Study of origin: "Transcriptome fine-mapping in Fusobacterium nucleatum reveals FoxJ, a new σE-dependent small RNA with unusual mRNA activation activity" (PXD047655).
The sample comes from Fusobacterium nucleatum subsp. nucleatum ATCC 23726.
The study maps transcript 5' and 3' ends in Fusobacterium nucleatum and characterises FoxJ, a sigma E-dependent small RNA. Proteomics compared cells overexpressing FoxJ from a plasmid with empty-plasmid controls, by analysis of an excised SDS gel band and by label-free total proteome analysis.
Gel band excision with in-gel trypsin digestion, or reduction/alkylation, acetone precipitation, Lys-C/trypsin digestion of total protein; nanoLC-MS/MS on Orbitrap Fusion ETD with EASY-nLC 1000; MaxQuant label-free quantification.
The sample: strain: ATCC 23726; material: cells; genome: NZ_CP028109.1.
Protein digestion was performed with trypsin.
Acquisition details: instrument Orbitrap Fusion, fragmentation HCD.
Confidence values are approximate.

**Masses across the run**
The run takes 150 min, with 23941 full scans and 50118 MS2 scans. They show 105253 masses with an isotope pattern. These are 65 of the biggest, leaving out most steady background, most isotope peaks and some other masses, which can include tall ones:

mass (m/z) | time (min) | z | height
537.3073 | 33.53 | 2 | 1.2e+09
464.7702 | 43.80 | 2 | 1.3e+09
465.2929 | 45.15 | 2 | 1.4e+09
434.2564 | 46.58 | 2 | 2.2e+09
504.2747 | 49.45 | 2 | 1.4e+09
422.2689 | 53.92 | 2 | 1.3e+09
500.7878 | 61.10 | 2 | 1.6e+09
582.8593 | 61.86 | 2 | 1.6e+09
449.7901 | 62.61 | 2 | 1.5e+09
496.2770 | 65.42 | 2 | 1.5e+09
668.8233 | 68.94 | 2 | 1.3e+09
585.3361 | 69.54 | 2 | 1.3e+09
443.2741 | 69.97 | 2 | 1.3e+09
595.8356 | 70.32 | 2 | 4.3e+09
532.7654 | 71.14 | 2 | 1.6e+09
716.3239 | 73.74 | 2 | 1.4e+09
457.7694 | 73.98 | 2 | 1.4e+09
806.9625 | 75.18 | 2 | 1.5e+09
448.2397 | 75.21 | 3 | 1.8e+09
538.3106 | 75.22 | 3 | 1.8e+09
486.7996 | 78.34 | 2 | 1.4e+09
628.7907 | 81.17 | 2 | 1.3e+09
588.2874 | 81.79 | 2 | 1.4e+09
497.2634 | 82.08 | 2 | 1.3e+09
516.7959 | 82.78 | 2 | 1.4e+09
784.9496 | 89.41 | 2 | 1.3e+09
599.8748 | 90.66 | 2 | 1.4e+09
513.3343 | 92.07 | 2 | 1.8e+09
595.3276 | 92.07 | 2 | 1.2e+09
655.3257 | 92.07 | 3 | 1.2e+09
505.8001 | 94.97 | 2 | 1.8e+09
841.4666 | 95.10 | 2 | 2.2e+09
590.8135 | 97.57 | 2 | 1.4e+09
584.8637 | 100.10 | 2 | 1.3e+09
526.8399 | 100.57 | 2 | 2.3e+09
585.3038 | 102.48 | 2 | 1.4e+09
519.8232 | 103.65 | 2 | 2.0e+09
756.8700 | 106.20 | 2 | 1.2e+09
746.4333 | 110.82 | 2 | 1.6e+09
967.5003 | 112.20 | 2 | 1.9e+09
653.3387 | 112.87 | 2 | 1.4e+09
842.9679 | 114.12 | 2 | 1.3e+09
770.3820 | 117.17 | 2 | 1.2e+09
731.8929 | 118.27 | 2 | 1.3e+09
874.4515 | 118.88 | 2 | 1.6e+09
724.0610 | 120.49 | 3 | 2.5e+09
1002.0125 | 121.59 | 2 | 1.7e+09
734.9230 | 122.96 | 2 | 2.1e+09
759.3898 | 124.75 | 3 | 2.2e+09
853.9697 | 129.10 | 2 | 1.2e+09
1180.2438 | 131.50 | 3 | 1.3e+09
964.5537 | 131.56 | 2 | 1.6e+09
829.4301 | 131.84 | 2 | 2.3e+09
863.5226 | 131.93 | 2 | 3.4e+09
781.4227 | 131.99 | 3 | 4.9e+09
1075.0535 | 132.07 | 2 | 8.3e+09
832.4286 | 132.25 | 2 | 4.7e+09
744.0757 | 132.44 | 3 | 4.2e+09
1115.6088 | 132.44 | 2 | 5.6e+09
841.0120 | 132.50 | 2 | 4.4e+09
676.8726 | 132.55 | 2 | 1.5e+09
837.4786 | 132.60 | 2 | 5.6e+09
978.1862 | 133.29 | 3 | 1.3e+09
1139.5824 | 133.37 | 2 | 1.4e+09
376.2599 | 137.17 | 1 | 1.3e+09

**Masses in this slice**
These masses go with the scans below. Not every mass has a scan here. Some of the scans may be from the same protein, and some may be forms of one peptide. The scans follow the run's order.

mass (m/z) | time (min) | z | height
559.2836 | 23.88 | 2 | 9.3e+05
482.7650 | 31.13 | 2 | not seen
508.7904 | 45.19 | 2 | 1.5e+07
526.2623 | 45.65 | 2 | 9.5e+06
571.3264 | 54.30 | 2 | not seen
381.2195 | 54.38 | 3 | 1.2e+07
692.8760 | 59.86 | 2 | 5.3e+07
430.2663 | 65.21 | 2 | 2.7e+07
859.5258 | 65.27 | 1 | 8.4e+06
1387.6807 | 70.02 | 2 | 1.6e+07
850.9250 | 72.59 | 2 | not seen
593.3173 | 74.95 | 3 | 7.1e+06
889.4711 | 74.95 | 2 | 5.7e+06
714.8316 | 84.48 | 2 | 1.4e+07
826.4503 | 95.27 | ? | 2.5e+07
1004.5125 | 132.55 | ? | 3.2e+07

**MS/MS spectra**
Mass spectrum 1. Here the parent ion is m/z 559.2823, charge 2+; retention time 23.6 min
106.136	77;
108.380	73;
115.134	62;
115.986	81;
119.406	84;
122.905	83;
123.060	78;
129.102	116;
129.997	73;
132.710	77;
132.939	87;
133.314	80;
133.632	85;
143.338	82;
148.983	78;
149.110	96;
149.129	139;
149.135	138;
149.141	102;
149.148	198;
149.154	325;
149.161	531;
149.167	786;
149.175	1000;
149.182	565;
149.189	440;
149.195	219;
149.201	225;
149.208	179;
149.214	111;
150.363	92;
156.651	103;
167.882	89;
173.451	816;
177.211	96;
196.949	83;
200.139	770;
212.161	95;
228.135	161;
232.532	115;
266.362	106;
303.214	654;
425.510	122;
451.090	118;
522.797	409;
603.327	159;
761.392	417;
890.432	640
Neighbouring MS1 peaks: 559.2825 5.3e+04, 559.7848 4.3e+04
Fragment annotation: a2 (200.139), b2 (228.135), y2 (303.214), y6 (603.327), y8 (761.392), y9 (890.432)
Proposed peptide: NIEGTAGGDKR (high)
Source protein: Autotransporter beta-domain protein (HMPREF0397_1159, D5RD74)

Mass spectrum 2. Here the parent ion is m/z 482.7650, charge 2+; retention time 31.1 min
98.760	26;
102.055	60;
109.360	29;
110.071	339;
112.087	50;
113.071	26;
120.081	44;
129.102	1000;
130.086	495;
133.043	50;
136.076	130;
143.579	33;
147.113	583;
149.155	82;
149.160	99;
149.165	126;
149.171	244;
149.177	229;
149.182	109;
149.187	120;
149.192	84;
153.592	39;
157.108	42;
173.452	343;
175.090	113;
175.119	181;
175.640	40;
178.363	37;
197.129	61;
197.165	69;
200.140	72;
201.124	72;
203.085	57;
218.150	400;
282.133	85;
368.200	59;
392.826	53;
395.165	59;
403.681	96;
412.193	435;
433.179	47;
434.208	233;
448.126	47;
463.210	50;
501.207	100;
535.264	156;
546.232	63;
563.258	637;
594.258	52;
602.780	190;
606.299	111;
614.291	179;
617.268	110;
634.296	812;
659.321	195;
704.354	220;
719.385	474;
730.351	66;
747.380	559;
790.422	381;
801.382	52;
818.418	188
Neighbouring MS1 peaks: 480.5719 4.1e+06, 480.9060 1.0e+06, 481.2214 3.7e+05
Fragment annotation: immonium E (102.055), immonium R-NH3 (112.087), y1-H2O (129.102), y1-NH3 (130.086), immonium Y (136.076), y1 (147.113), y2-H2O (200.140), y2-NH3 (201.124), y2 (218.150), b4^2+ (282.133), a4 (535.264), b4-NH3 (546.232), b4 (563.258), a5 (606.299), b5-NH3 (617.268), b5 (634.296), a6 (719.385), b6-NH3 (730.351), b6 (747.380), a7 (790.422), b7 (818.418)
Proposed peptide: RYNEALAK (very high)
Source protein: Autotransporter beta-domain protein (HMPREF0397_1159, D5RD74)

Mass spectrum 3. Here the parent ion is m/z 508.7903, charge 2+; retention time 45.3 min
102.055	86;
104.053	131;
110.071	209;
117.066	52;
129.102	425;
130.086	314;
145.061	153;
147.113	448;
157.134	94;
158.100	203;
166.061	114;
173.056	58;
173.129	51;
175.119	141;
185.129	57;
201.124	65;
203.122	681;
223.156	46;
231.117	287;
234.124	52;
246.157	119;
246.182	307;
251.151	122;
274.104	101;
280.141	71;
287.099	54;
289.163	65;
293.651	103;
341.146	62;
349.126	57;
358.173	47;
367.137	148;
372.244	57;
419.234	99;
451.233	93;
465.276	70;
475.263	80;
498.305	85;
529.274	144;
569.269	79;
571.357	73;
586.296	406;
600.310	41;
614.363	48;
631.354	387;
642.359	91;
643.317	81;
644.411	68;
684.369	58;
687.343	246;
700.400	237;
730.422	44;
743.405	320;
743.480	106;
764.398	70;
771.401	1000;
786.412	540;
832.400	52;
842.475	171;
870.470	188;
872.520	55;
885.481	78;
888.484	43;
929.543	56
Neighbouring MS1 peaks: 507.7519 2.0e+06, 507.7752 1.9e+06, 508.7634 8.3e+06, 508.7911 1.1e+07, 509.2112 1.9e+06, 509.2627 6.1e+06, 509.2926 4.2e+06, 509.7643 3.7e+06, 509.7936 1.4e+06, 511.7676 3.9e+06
Fragment annotation: immonium E (102.055), a2 (117.066), y1-H2O (129.102), y1-NH3 (130.086), b2 (145.061), y1 (147.113), y2 (246.182), b3 (274.104), y6^2+ (372.244), y8^2+ (465.276), int EVRL (498.305), b5 (529.274), a6 (614.363), b6 (642.359), y5 (644.411), a7 (743.405), y6 (743.480), b7 (771.401), a8 (842.475), b8 (870.470), y7 (872.520), y8 (929.543)
Proposed peptide: SGEVRLEVK (very high)
Source protein: Autotransporter beta-domain protein (HMPREF0397_1159, D5RD74)
Probable second peptide in the scan: MVVTPNEAR, charge 2, m/z 508.76; its peaks: y1 (175.119), b2 (231.117), y2 (246.157), y5 (586.296), y6 (687.343), y7 (786.412), y8 (885.481)

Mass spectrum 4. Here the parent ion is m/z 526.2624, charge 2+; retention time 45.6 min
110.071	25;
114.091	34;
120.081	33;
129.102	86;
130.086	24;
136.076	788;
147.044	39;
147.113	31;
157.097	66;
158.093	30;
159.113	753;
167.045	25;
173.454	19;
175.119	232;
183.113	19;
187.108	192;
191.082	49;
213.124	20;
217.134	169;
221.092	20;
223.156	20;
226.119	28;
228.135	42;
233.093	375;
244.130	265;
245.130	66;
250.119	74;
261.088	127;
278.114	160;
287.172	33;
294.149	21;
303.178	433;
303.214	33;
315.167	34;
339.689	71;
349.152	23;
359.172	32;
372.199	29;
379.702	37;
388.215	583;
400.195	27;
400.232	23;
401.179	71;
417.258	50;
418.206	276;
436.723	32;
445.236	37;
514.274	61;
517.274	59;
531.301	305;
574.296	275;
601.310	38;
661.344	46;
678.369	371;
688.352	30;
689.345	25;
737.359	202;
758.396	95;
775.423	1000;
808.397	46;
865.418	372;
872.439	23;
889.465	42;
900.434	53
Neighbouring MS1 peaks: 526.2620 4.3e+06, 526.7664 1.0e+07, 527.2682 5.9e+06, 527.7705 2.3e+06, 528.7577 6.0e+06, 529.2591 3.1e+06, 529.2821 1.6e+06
Fragment annotation: int VG-CO (129.102), immonium Y (136.076), int VG (157.097), y1-NH3 (158.093), a2 (159.113), y1 (175.119), b2 (187.108), int YG (221.092), b3-H2O (226.119), int VGA (228.135), b3 (244.130), a4 (287.172), y3 (303.178), b4 (315.167), int GAYG (349.152), y4-H2O (400.195), y4-NH3 (401.179), y4 (418.206), y5 (517.274), y6 (574.296), y7 (737.359), y8 (808.397), y9 (865.418)
Proposed peptide: SVGAYGVN(+0.98)GAR (very high)
Source protein: Autotransporter beta-domain protein (HMPREF0397_1159, D5RD74)

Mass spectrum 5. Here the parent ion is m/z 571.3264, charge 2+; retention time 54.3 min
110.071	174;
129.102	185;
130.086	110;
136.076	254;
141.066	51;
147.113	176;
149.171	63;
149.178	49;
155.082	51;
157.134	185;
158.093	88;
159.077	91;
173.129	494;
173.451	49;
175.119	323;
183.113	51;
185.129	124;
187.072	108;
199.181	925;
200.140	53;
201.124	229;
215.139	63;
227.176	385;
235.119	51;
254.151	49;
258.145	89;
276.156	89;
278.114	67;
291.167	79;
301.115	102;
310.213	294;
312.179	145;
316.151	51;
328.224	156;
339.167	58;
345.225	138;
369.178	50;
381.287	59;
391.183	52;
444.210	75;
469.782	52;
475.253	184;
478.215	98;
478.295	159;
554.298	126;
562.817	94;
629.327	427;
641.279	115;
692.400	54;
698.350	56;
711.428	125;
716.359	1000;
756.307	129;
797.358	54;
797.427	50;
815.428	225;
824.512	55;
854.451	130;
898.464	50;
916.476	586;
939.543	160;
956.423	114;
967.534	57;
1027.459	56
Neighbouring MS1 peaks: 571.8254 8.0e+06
Fragment annotation: y1-NH3 (158.093), a2 (159.077), y1 (175.119), b2 (187.072), b3 (301.115), y3 (345.225), y9-NH3^2+ (469.782), y9^2+ (478.295), p-NH3^2+ (562.817), y7-NH3 (711.428), b8 (797.427), y8-NH3 (824.512), b9 (854.451), a10 (939.543), b10 (967.534)
Proposed peptide: GENLRGGLGLR (low); else GENIRGGLGLR (low)
Source protein: Autotransporter beta-domain protein (HMPREF0397_1159, D5RD74)
Probable second peptide in the scan: LASLDYSDEK, charge 2, m/z 570.78; its peaks: y1 (147.113), b2 (185.129), y2 (276.156), y3 (391.183), y4 (478.215), y5 (641.279), y6 (756.307), y8 (956.423), y9 (1027.459)

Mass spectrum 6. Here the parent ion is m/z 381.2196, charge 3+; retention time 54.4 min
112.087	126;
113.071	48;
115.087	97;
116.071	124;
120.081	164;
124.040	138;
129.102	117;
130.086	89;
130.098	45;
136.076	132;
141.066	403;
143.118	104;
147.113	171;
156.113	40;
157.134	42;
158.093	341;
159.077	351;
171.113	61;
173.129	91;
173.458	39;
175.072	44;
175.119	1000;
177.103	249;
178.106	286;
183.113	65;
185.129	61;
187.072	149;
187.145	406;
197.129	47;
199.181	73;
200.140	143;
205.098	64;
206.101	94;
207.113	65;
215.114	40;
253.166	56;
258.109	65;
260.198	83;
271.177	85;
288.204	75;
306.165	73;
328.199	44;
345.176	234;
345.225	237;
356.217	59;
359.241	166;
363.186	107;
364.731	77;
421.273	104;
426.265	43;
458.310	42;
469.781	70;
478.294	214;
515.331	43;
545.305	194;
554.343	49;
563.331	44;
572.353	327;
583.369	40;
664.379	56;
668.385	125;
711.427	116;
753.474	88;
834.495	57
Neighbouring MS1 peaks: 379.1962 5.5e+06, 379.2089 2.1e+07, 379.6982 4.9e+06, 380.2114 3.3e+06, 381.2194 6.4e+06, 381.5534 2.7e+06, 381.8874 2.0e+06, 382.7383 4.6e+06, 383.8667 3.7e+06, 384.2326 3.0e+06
Fragment annotation: immonium R-NH3 (112.087), y1-NH3 (158.093), a2 (159.077), y1 (175.119), b2 (187.072), y2-NH3 (271.177), y2 (288.204), y3-NH3 (328.199), y3 (345.225), y7-NH3^2+ (356.217), y7^2+ (364.731), y8^2+ (421.273), y4 (458.310), y9-NH3^2+ (469.781), y9^2+ (478.294), y5 (515.331), y6 (572.353), y7-NH3 (711.427)
Proposed peptide: GENLRGGLGLR (low); else GENIRGGLGLR (low)
Source protein: Autotransporter beta-domain protein (HMPREF0397_1159, D5RD74)

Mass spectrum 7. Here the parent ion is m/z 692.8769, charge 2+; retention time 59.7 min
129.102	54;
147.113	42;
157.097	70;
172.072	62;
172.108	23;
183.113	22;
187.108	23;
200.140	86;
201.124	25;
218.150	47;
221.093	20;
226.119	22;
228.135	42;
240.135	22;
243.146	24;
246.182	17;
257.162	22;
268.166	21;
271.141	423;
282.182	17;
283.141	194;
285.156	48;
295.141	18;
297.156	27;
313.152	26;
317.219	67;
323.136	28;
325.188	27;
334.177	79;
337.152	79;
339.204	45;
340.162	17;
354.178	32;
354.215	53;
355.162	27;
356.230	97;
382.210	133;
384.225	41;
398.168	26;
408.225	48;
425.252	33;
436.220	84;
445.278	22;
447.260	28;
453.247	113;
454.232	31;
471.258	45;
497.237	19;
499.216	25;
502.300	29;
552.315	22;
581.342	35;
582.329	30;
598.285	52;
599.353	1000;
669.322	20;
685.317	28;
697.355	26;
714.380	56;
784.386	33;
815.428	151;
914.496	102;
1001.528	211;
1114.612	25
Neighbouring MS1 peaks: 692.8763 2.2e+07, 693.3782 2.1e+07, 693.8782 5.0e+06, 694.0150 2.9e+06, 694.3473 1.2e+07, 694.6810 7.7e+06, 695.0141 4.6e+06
Fragment annotation: a2 (129.102), y1 (147.113), b2 (157.097), int GN (172.072), int SV (187.108), y2-H2O (200.140), y2-NH3 (201.124), y2 (218.150), int NL (228.135), a3 (243.146), b3 (271.141), int PGQ (283.141), int GNL (285.156), y3 (317.219), a4 (356.230), int PGQV (382.210), b4 (384.225), int DPGQ (398.168), y4 (445.278), b5-H2O (453.247), b5-NH3 (454.232), b5 (471.258), y5 (502.300), b6-H2O (552.315), y6-NH3 (582.329), y6 (599.353), y7-NH3 (697.355), y7 (714.380), y8 (815.428), y9 (914.496), y10 (1001.528), y11 (1114.612)
Proposed peptide: VGNLSVTDPGQVAK (very high)
Source protein: Autotransporter beta-domain protein (HMPREF0397_1159, D5RD74)

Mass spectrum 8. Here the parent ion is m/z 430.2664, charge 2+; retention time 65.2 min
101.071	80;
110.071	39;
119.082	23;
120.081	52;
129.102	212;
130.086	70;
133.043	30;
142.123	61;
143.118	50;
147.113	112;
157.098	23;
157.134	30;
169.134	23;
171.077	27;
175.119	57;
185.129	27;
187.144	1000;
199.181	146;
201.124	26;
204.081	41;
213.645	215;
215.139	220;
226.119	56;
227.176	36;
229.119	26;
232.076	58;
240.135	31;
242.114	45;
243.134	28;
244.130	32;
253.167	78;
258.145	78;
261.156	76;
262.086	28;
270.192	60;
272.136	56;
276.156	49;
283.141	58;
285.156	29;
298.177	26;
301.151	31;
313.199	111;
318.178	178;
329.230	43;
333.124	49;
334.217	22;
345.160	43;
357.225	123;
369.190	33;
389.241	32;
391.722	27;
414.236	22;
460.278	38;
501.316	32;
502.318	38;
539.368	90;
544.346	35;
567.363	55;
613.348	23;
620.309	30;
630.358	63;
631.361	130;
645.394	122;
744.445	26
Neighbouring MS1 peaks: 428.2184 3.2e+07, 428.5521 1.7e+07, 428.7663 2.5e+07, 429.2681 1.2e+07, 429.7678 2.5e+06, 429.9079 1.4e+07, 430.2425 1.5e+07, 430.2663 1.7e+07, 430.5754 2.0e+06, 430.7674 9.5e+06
Fragment annotation: y1-H2O (129.102), y1-NH3 (130.086), y1 (147.113), a2 (187.144), int LL-CO (199.181), b2 (215.139), int LL (227.176), y2-NH3 (244.130), y2 (261.156), int LGN (285.156), b3-H2O (298.177), y3-NH3 (301.151), y3 (318.178), y4-NH3 (414.236), y5 (544.346), y6 (645.394)
Proposed peptide: TITLLGNK (very high)
Source protein: Autotransporter beta-domain protein (HMPREF0397_1159, D5RD74)
Probable second peptide in the scan: IRSPLTC(+57.02)ALEK, charge 3, m/z 429.91; its peaks: b2 (270.192), y2 (276.156), b3 (357.225), y3 (389.241), y4 (460.278), b5 (567.363), y5 (620.309)

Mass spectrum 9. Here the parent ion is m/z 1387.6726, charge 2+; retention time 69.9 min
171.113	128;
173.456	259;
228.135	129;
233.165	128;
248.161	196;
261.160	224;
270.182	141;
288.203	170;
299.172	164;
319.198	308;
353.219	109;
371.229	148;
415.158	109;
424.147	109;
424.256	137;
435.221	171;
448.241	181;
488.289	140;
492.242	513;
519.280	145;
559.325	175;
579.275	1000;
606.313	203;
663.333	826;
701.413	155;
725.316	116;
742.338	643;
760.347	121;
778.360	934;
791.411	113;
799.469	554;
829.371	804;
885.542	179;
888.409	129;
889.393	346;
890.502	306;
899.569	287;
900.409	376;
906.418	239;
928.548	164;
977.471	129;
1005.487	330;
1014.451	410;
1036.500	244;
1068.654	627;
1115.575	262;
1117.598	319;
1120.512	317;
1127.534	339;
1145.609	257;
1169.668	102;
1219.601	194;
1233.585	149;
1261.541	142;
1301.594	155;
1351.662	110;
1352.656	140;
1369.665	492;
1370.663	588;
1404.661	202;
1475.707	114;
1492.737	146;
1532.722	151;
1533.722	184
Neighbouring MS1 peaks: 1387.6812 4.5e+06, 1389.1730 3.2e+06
Fragment annotation: b2 (171.113), y2 (248.161), b3 (270.182), int LGAG (299.172), y3 (319.198), b4-H2O (353.219), b4 (371.229), int NDGQ (415.158), b5-H2O (424.256), y4 (448.241), y5 (519.280), y6 (606.313), y7 (663.333), y8-H2O (760.347), y8 (778.360), y9-H2O (888.409), y9-NH3 (889.393), y9 (906.418), y10 (1005.487), y11 (1120.512), b15-H2O (1351.662), b15-NH3 (1352.656), b15 (1369.665), b15 isotope (1370.663), y14 (1404.661), y15 (1475.707), y16 (1532.722), y16 isotope (1533.722)
Proposed peptide: GIVTANDGQGTNLGAGNIDVQN(+0.98)GSAEATK at M+1 (high)
Source protein: Autotransporter beta-domain protein (HMPREF0397_1159, D5RD74)

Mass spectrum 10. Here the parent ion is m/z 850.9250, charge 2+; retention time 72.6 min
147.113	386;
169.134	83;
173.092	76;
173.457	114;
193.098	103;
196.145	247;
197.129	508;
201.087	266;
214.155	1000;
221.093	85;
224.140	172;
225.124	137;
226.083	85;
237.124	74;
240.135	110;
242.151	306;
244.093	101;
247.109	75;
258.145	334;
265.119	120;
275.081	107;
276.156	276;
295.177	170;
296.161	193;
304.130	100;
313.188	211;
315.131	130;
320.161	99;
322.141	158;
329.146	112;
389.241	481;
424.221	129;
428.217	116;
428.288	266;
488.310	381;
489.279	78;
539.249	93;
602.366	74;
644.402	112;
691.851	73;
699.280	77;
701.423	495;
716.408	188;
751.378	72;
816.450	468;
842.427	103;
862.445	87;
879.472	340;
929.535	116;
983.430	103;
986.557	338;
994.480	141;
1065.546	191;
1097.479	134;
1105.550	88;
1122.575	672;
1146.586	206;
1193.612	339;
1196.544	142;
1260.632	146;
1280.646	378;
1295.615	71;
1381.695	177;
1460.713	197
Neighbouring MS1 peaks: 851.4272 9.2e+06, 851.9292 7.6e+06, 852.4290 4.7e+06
Fragment annotation: y1 (147.113), y2-H2O (258.145), y2 (276.156), int GYT-H2O (304.130), b3 (320.161), int GYT (322.141), y4 (489.279), y5 (602.366), y6 (716.408), y7-NH3 (862.445), y7 (879.472), y8 (1065.546), y9-NH3 (1105.550), y9 (1122.575), y10 (1193.612), y11 (1280.646), y12 (1381.695)
Proposed peptide: VGYTSAGWYNLRGEK (very high)
Source protein: Autotransporter beta-domain protein (HMPREF0397_1159, D5RD74)

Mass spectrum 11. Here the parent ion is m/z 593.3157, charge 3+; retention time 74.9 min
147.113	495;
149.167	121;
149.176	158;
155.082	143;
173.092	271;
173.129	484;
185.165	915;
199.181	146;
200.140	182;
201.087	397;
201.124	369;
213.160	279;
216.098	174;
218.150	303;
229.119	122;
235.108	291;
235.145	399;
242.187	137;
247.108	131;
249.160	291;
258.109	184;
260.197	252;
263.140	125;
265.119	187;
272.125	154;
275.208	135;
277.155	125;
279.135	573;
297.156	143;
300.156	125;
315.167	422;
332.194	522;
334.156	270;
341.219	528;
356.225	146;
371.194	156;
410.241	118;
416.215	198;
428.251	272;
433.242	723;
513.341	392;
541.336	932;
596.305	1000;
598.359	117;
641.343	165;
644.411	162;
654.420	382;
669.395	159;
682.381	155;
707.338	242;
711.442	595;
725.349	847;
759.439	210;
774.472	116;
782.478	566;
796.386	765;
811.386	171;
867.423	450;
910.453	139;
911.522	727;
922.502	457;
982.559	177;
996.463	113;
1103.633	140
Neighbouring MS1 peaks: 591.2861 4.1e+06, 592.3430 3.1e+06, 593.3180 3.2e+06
Fragment annotation: y1 (147.113), int AE-CO (173.092), b2 (200.140), int AE (201.087), y2-NH3 (201.124), int TN (216.098), y2 (218.150), int DL (229.119), int YT-H2O (247.108), int GAE (258.109), int YT (265.119), int AEA (272.125), b3-H2O (297.156), int ADL (300.156), b3 (315.167), y3 (332.194), b7^2+ (356.225), int IGAE (371.194), b4-H2O (410.241), y4-NH3 (416.215), b4 (428.251), y4 (433.242), a5 (513.341), b5 (541.336), y5 (596.305), b6 (654.420), y6-H2O (707.338), b7 (711.442), y6 (725.349), b8 (782.478), y7 (796.386), y8 (867.423), b9 (911.522), b10 (982.559), y9 (996.463)
Proposed peptide: KADLIIGAEAAEYTNAK (very high)
Source protein: Autotransporter beta-domain protein (HMPREF0397_1159, D5RD74)

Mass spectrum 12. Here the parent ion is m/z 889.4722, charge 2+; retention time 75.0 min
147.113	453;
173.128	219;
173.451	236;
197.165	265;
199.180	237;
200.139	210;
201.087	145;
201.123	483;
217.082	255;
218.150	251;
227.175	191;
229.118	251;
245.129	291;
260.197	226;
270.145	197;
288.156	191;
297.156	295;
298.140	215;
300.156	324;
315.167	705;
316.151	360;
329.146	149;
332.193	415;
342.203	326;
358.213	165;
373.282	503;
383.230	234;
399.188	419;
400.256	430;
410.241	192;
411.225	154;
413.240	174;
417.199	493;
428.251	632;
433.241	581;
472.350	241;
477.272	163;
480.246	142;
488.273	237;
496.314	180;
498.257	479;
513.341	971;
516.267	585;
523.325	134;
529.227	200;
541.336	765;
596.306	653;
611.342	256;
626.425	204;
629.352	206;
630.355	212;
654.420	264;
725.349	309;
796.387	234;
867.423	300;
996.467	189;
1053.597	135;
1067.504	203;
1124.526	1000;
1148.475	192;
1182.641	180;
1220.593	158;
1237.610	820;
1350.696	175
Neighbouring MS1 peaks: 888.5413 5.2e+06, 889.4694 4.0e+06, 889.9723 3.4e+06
The same neutral mass as scan 11, at another charge and at about the same time. Recurring here: scan 11's y2, y3, y4, y5, y6, y7, y8 and y9.
Fragment annotation: y1 (147.113), int LI-CO (199.180), b2 (200.139), int AE (201.087), y2-NH3 (201.123), y2 (218.150), int LI (227.175), int DL (229.118), b3-H2O (297.156), b3-NH3 (298.140), int ADL (300.156), b3 (315.167), int GAEA (329.146), y3 (332.193), int DLI (342.203), b8-NH3^2+ (383.230), a4 (400.256), b4-H2O (410.241), b4-NH3 (411.225), int ADLI (413.240), b4 (428.251), y4 (433.241), a5 (513.341), b5-H2O (523.325), b5 (541.336), y5 (596.306), a6 (626.425), b6 (654.420), y6 (725.349), y7 (796.387), y8 (867.423), y9 (996.467), b11 (1053.597), y10 (1067.504), y11 (1124.526), b12 (1182.641), y12-NH3 (1220.593), y12 (1237.610), y13 (1350.696)
Proposed peptide: KADLIIGAEAAEYTNAK (very high)
Source protein: Autotransporter beta-domain protein (HMPREF0397_1159, D5RD74)

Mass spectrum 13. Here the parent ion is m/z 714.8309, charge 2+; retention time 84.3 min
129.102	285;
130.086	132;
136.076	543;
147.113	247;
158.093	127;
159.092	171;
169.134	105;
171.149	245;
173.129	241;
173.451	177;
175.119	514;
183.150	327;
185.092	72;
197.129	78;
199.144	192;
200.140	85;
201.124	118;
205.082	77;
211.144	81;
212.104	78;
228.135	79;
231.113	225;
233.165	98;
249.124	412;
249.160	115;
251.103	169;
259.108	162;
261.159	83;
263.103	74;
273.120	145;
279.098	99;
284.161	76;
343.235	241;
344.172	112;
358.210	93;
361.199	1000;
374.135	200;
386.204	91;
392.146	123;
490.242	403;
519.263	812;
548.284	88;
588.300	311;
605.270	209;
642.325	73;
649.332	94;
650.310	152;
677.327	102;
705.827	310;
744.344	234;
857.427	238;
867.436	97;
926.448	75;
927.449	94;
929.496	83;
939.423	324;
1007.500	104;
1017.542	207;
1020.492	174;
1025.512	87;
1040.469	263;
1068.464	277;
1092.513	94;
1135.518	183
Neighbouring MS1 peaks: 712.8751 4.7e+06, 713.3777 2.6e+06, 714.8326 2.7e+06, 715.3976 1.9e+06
Fragment annotation: immonium Y (136.076), y1-NH3 (158.093), immonium W (159.092), y1 (175.119), a2 (249.124), int DY-CO (251.103), b2-H2O (259.108), int FD (263.103), int DY (279.098), y2-NH3 (344.172), y2 (361.199), b3-H2O (374.135), b3 (392.146), y3 (490.242), y7^2+ (519.263), int DYLR (548.284), y4 (605.270), y9^2+ (650.310), p-H2O^2+ (705.827), y5-NH3 (744.344), y6-NH3 (857.427), b7 (939.423), y7-NH3 (1020.492), a8 (1040.469), b8 (1068.464), y8-NH3 (1135.518)
Proposed peptide: EFDYLRDEWR (very high)
Source protein: Autotransporter beta-domain protein (HMPREF0397_1159, D5RD74)

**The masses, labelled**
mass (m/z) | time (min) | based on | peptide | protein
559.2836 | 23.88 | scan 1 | NIEGTAGGDKR | Autotransporter beta-domain protein (D5RD74)
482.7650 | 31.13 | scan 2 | RYNEALAK | Autotransporter beta-domain protein (D5RD74)
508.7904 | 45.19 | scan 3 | SGEVRLEVK | Autotransporter beta-domain protein (D5RD74)
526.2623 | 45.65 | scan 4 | SVGAYGVN(+0.98)GAR | Autotransporter beta-domain protein (D5RD74)
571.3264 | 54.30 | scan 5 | GENLRGGLGLR (I or L uncertain) | Autotransporter beta-domain protein (D5RD74)
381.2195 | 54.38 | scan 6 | GENLRGGLGLR (I or L uncertain) | Autotransporter beta-domain protein (D5RD74)
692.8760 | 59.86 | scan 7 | VGNLSVTDPGQVAK | Autotransporter beta-domain protein (D5RD74)
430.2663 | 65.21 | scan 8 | TITLLGNK | Autotransporter beta-domain protein (D5RD74)
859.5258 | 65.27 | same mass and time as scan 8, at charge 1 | TITLLGNK | Autotransporter beta-domain protein (D5RD74)
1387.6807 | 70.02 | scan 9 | GIVTANDGQGTNLGAGNIDVQN(+0.98)GSAEATK at M+1 | Autotransporter beta-domain protein (D5RD74)
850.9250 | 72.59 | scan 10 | VGYTSAGWYNLRGEK | Autotransporter beta-domain protein (D5RD74)
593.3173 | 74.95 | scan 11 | KADLIIGAEAAEYTNAK | Autotransporter beta-domain protein (D5RD74)
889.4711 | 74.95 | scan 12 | KADLIIGAEAAEYTNAK | Autotransporter beta-domain protein (D5RD74)
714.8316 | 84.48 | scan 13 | EFDYLRDEWR | Autotransporter beta-domain protein (D5RD74)
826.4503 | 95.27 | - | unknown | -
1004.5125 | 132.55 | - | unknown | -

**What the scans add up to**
- Scans 1, 2, 3, 4, 5, 6, 7, 8, 9, 10, 11, 12 and 13: 11 peptides of Autotransporter beta-domain protein (HMPREF0397_1159, D5RD74). These scans cover residues 1301-1319, 1763-1802, 1838-1851, 1894-1910, 1921-1928, 2043-2052, 2219-2227, 2277-2291 and 2323-2333 of its 2336 residues.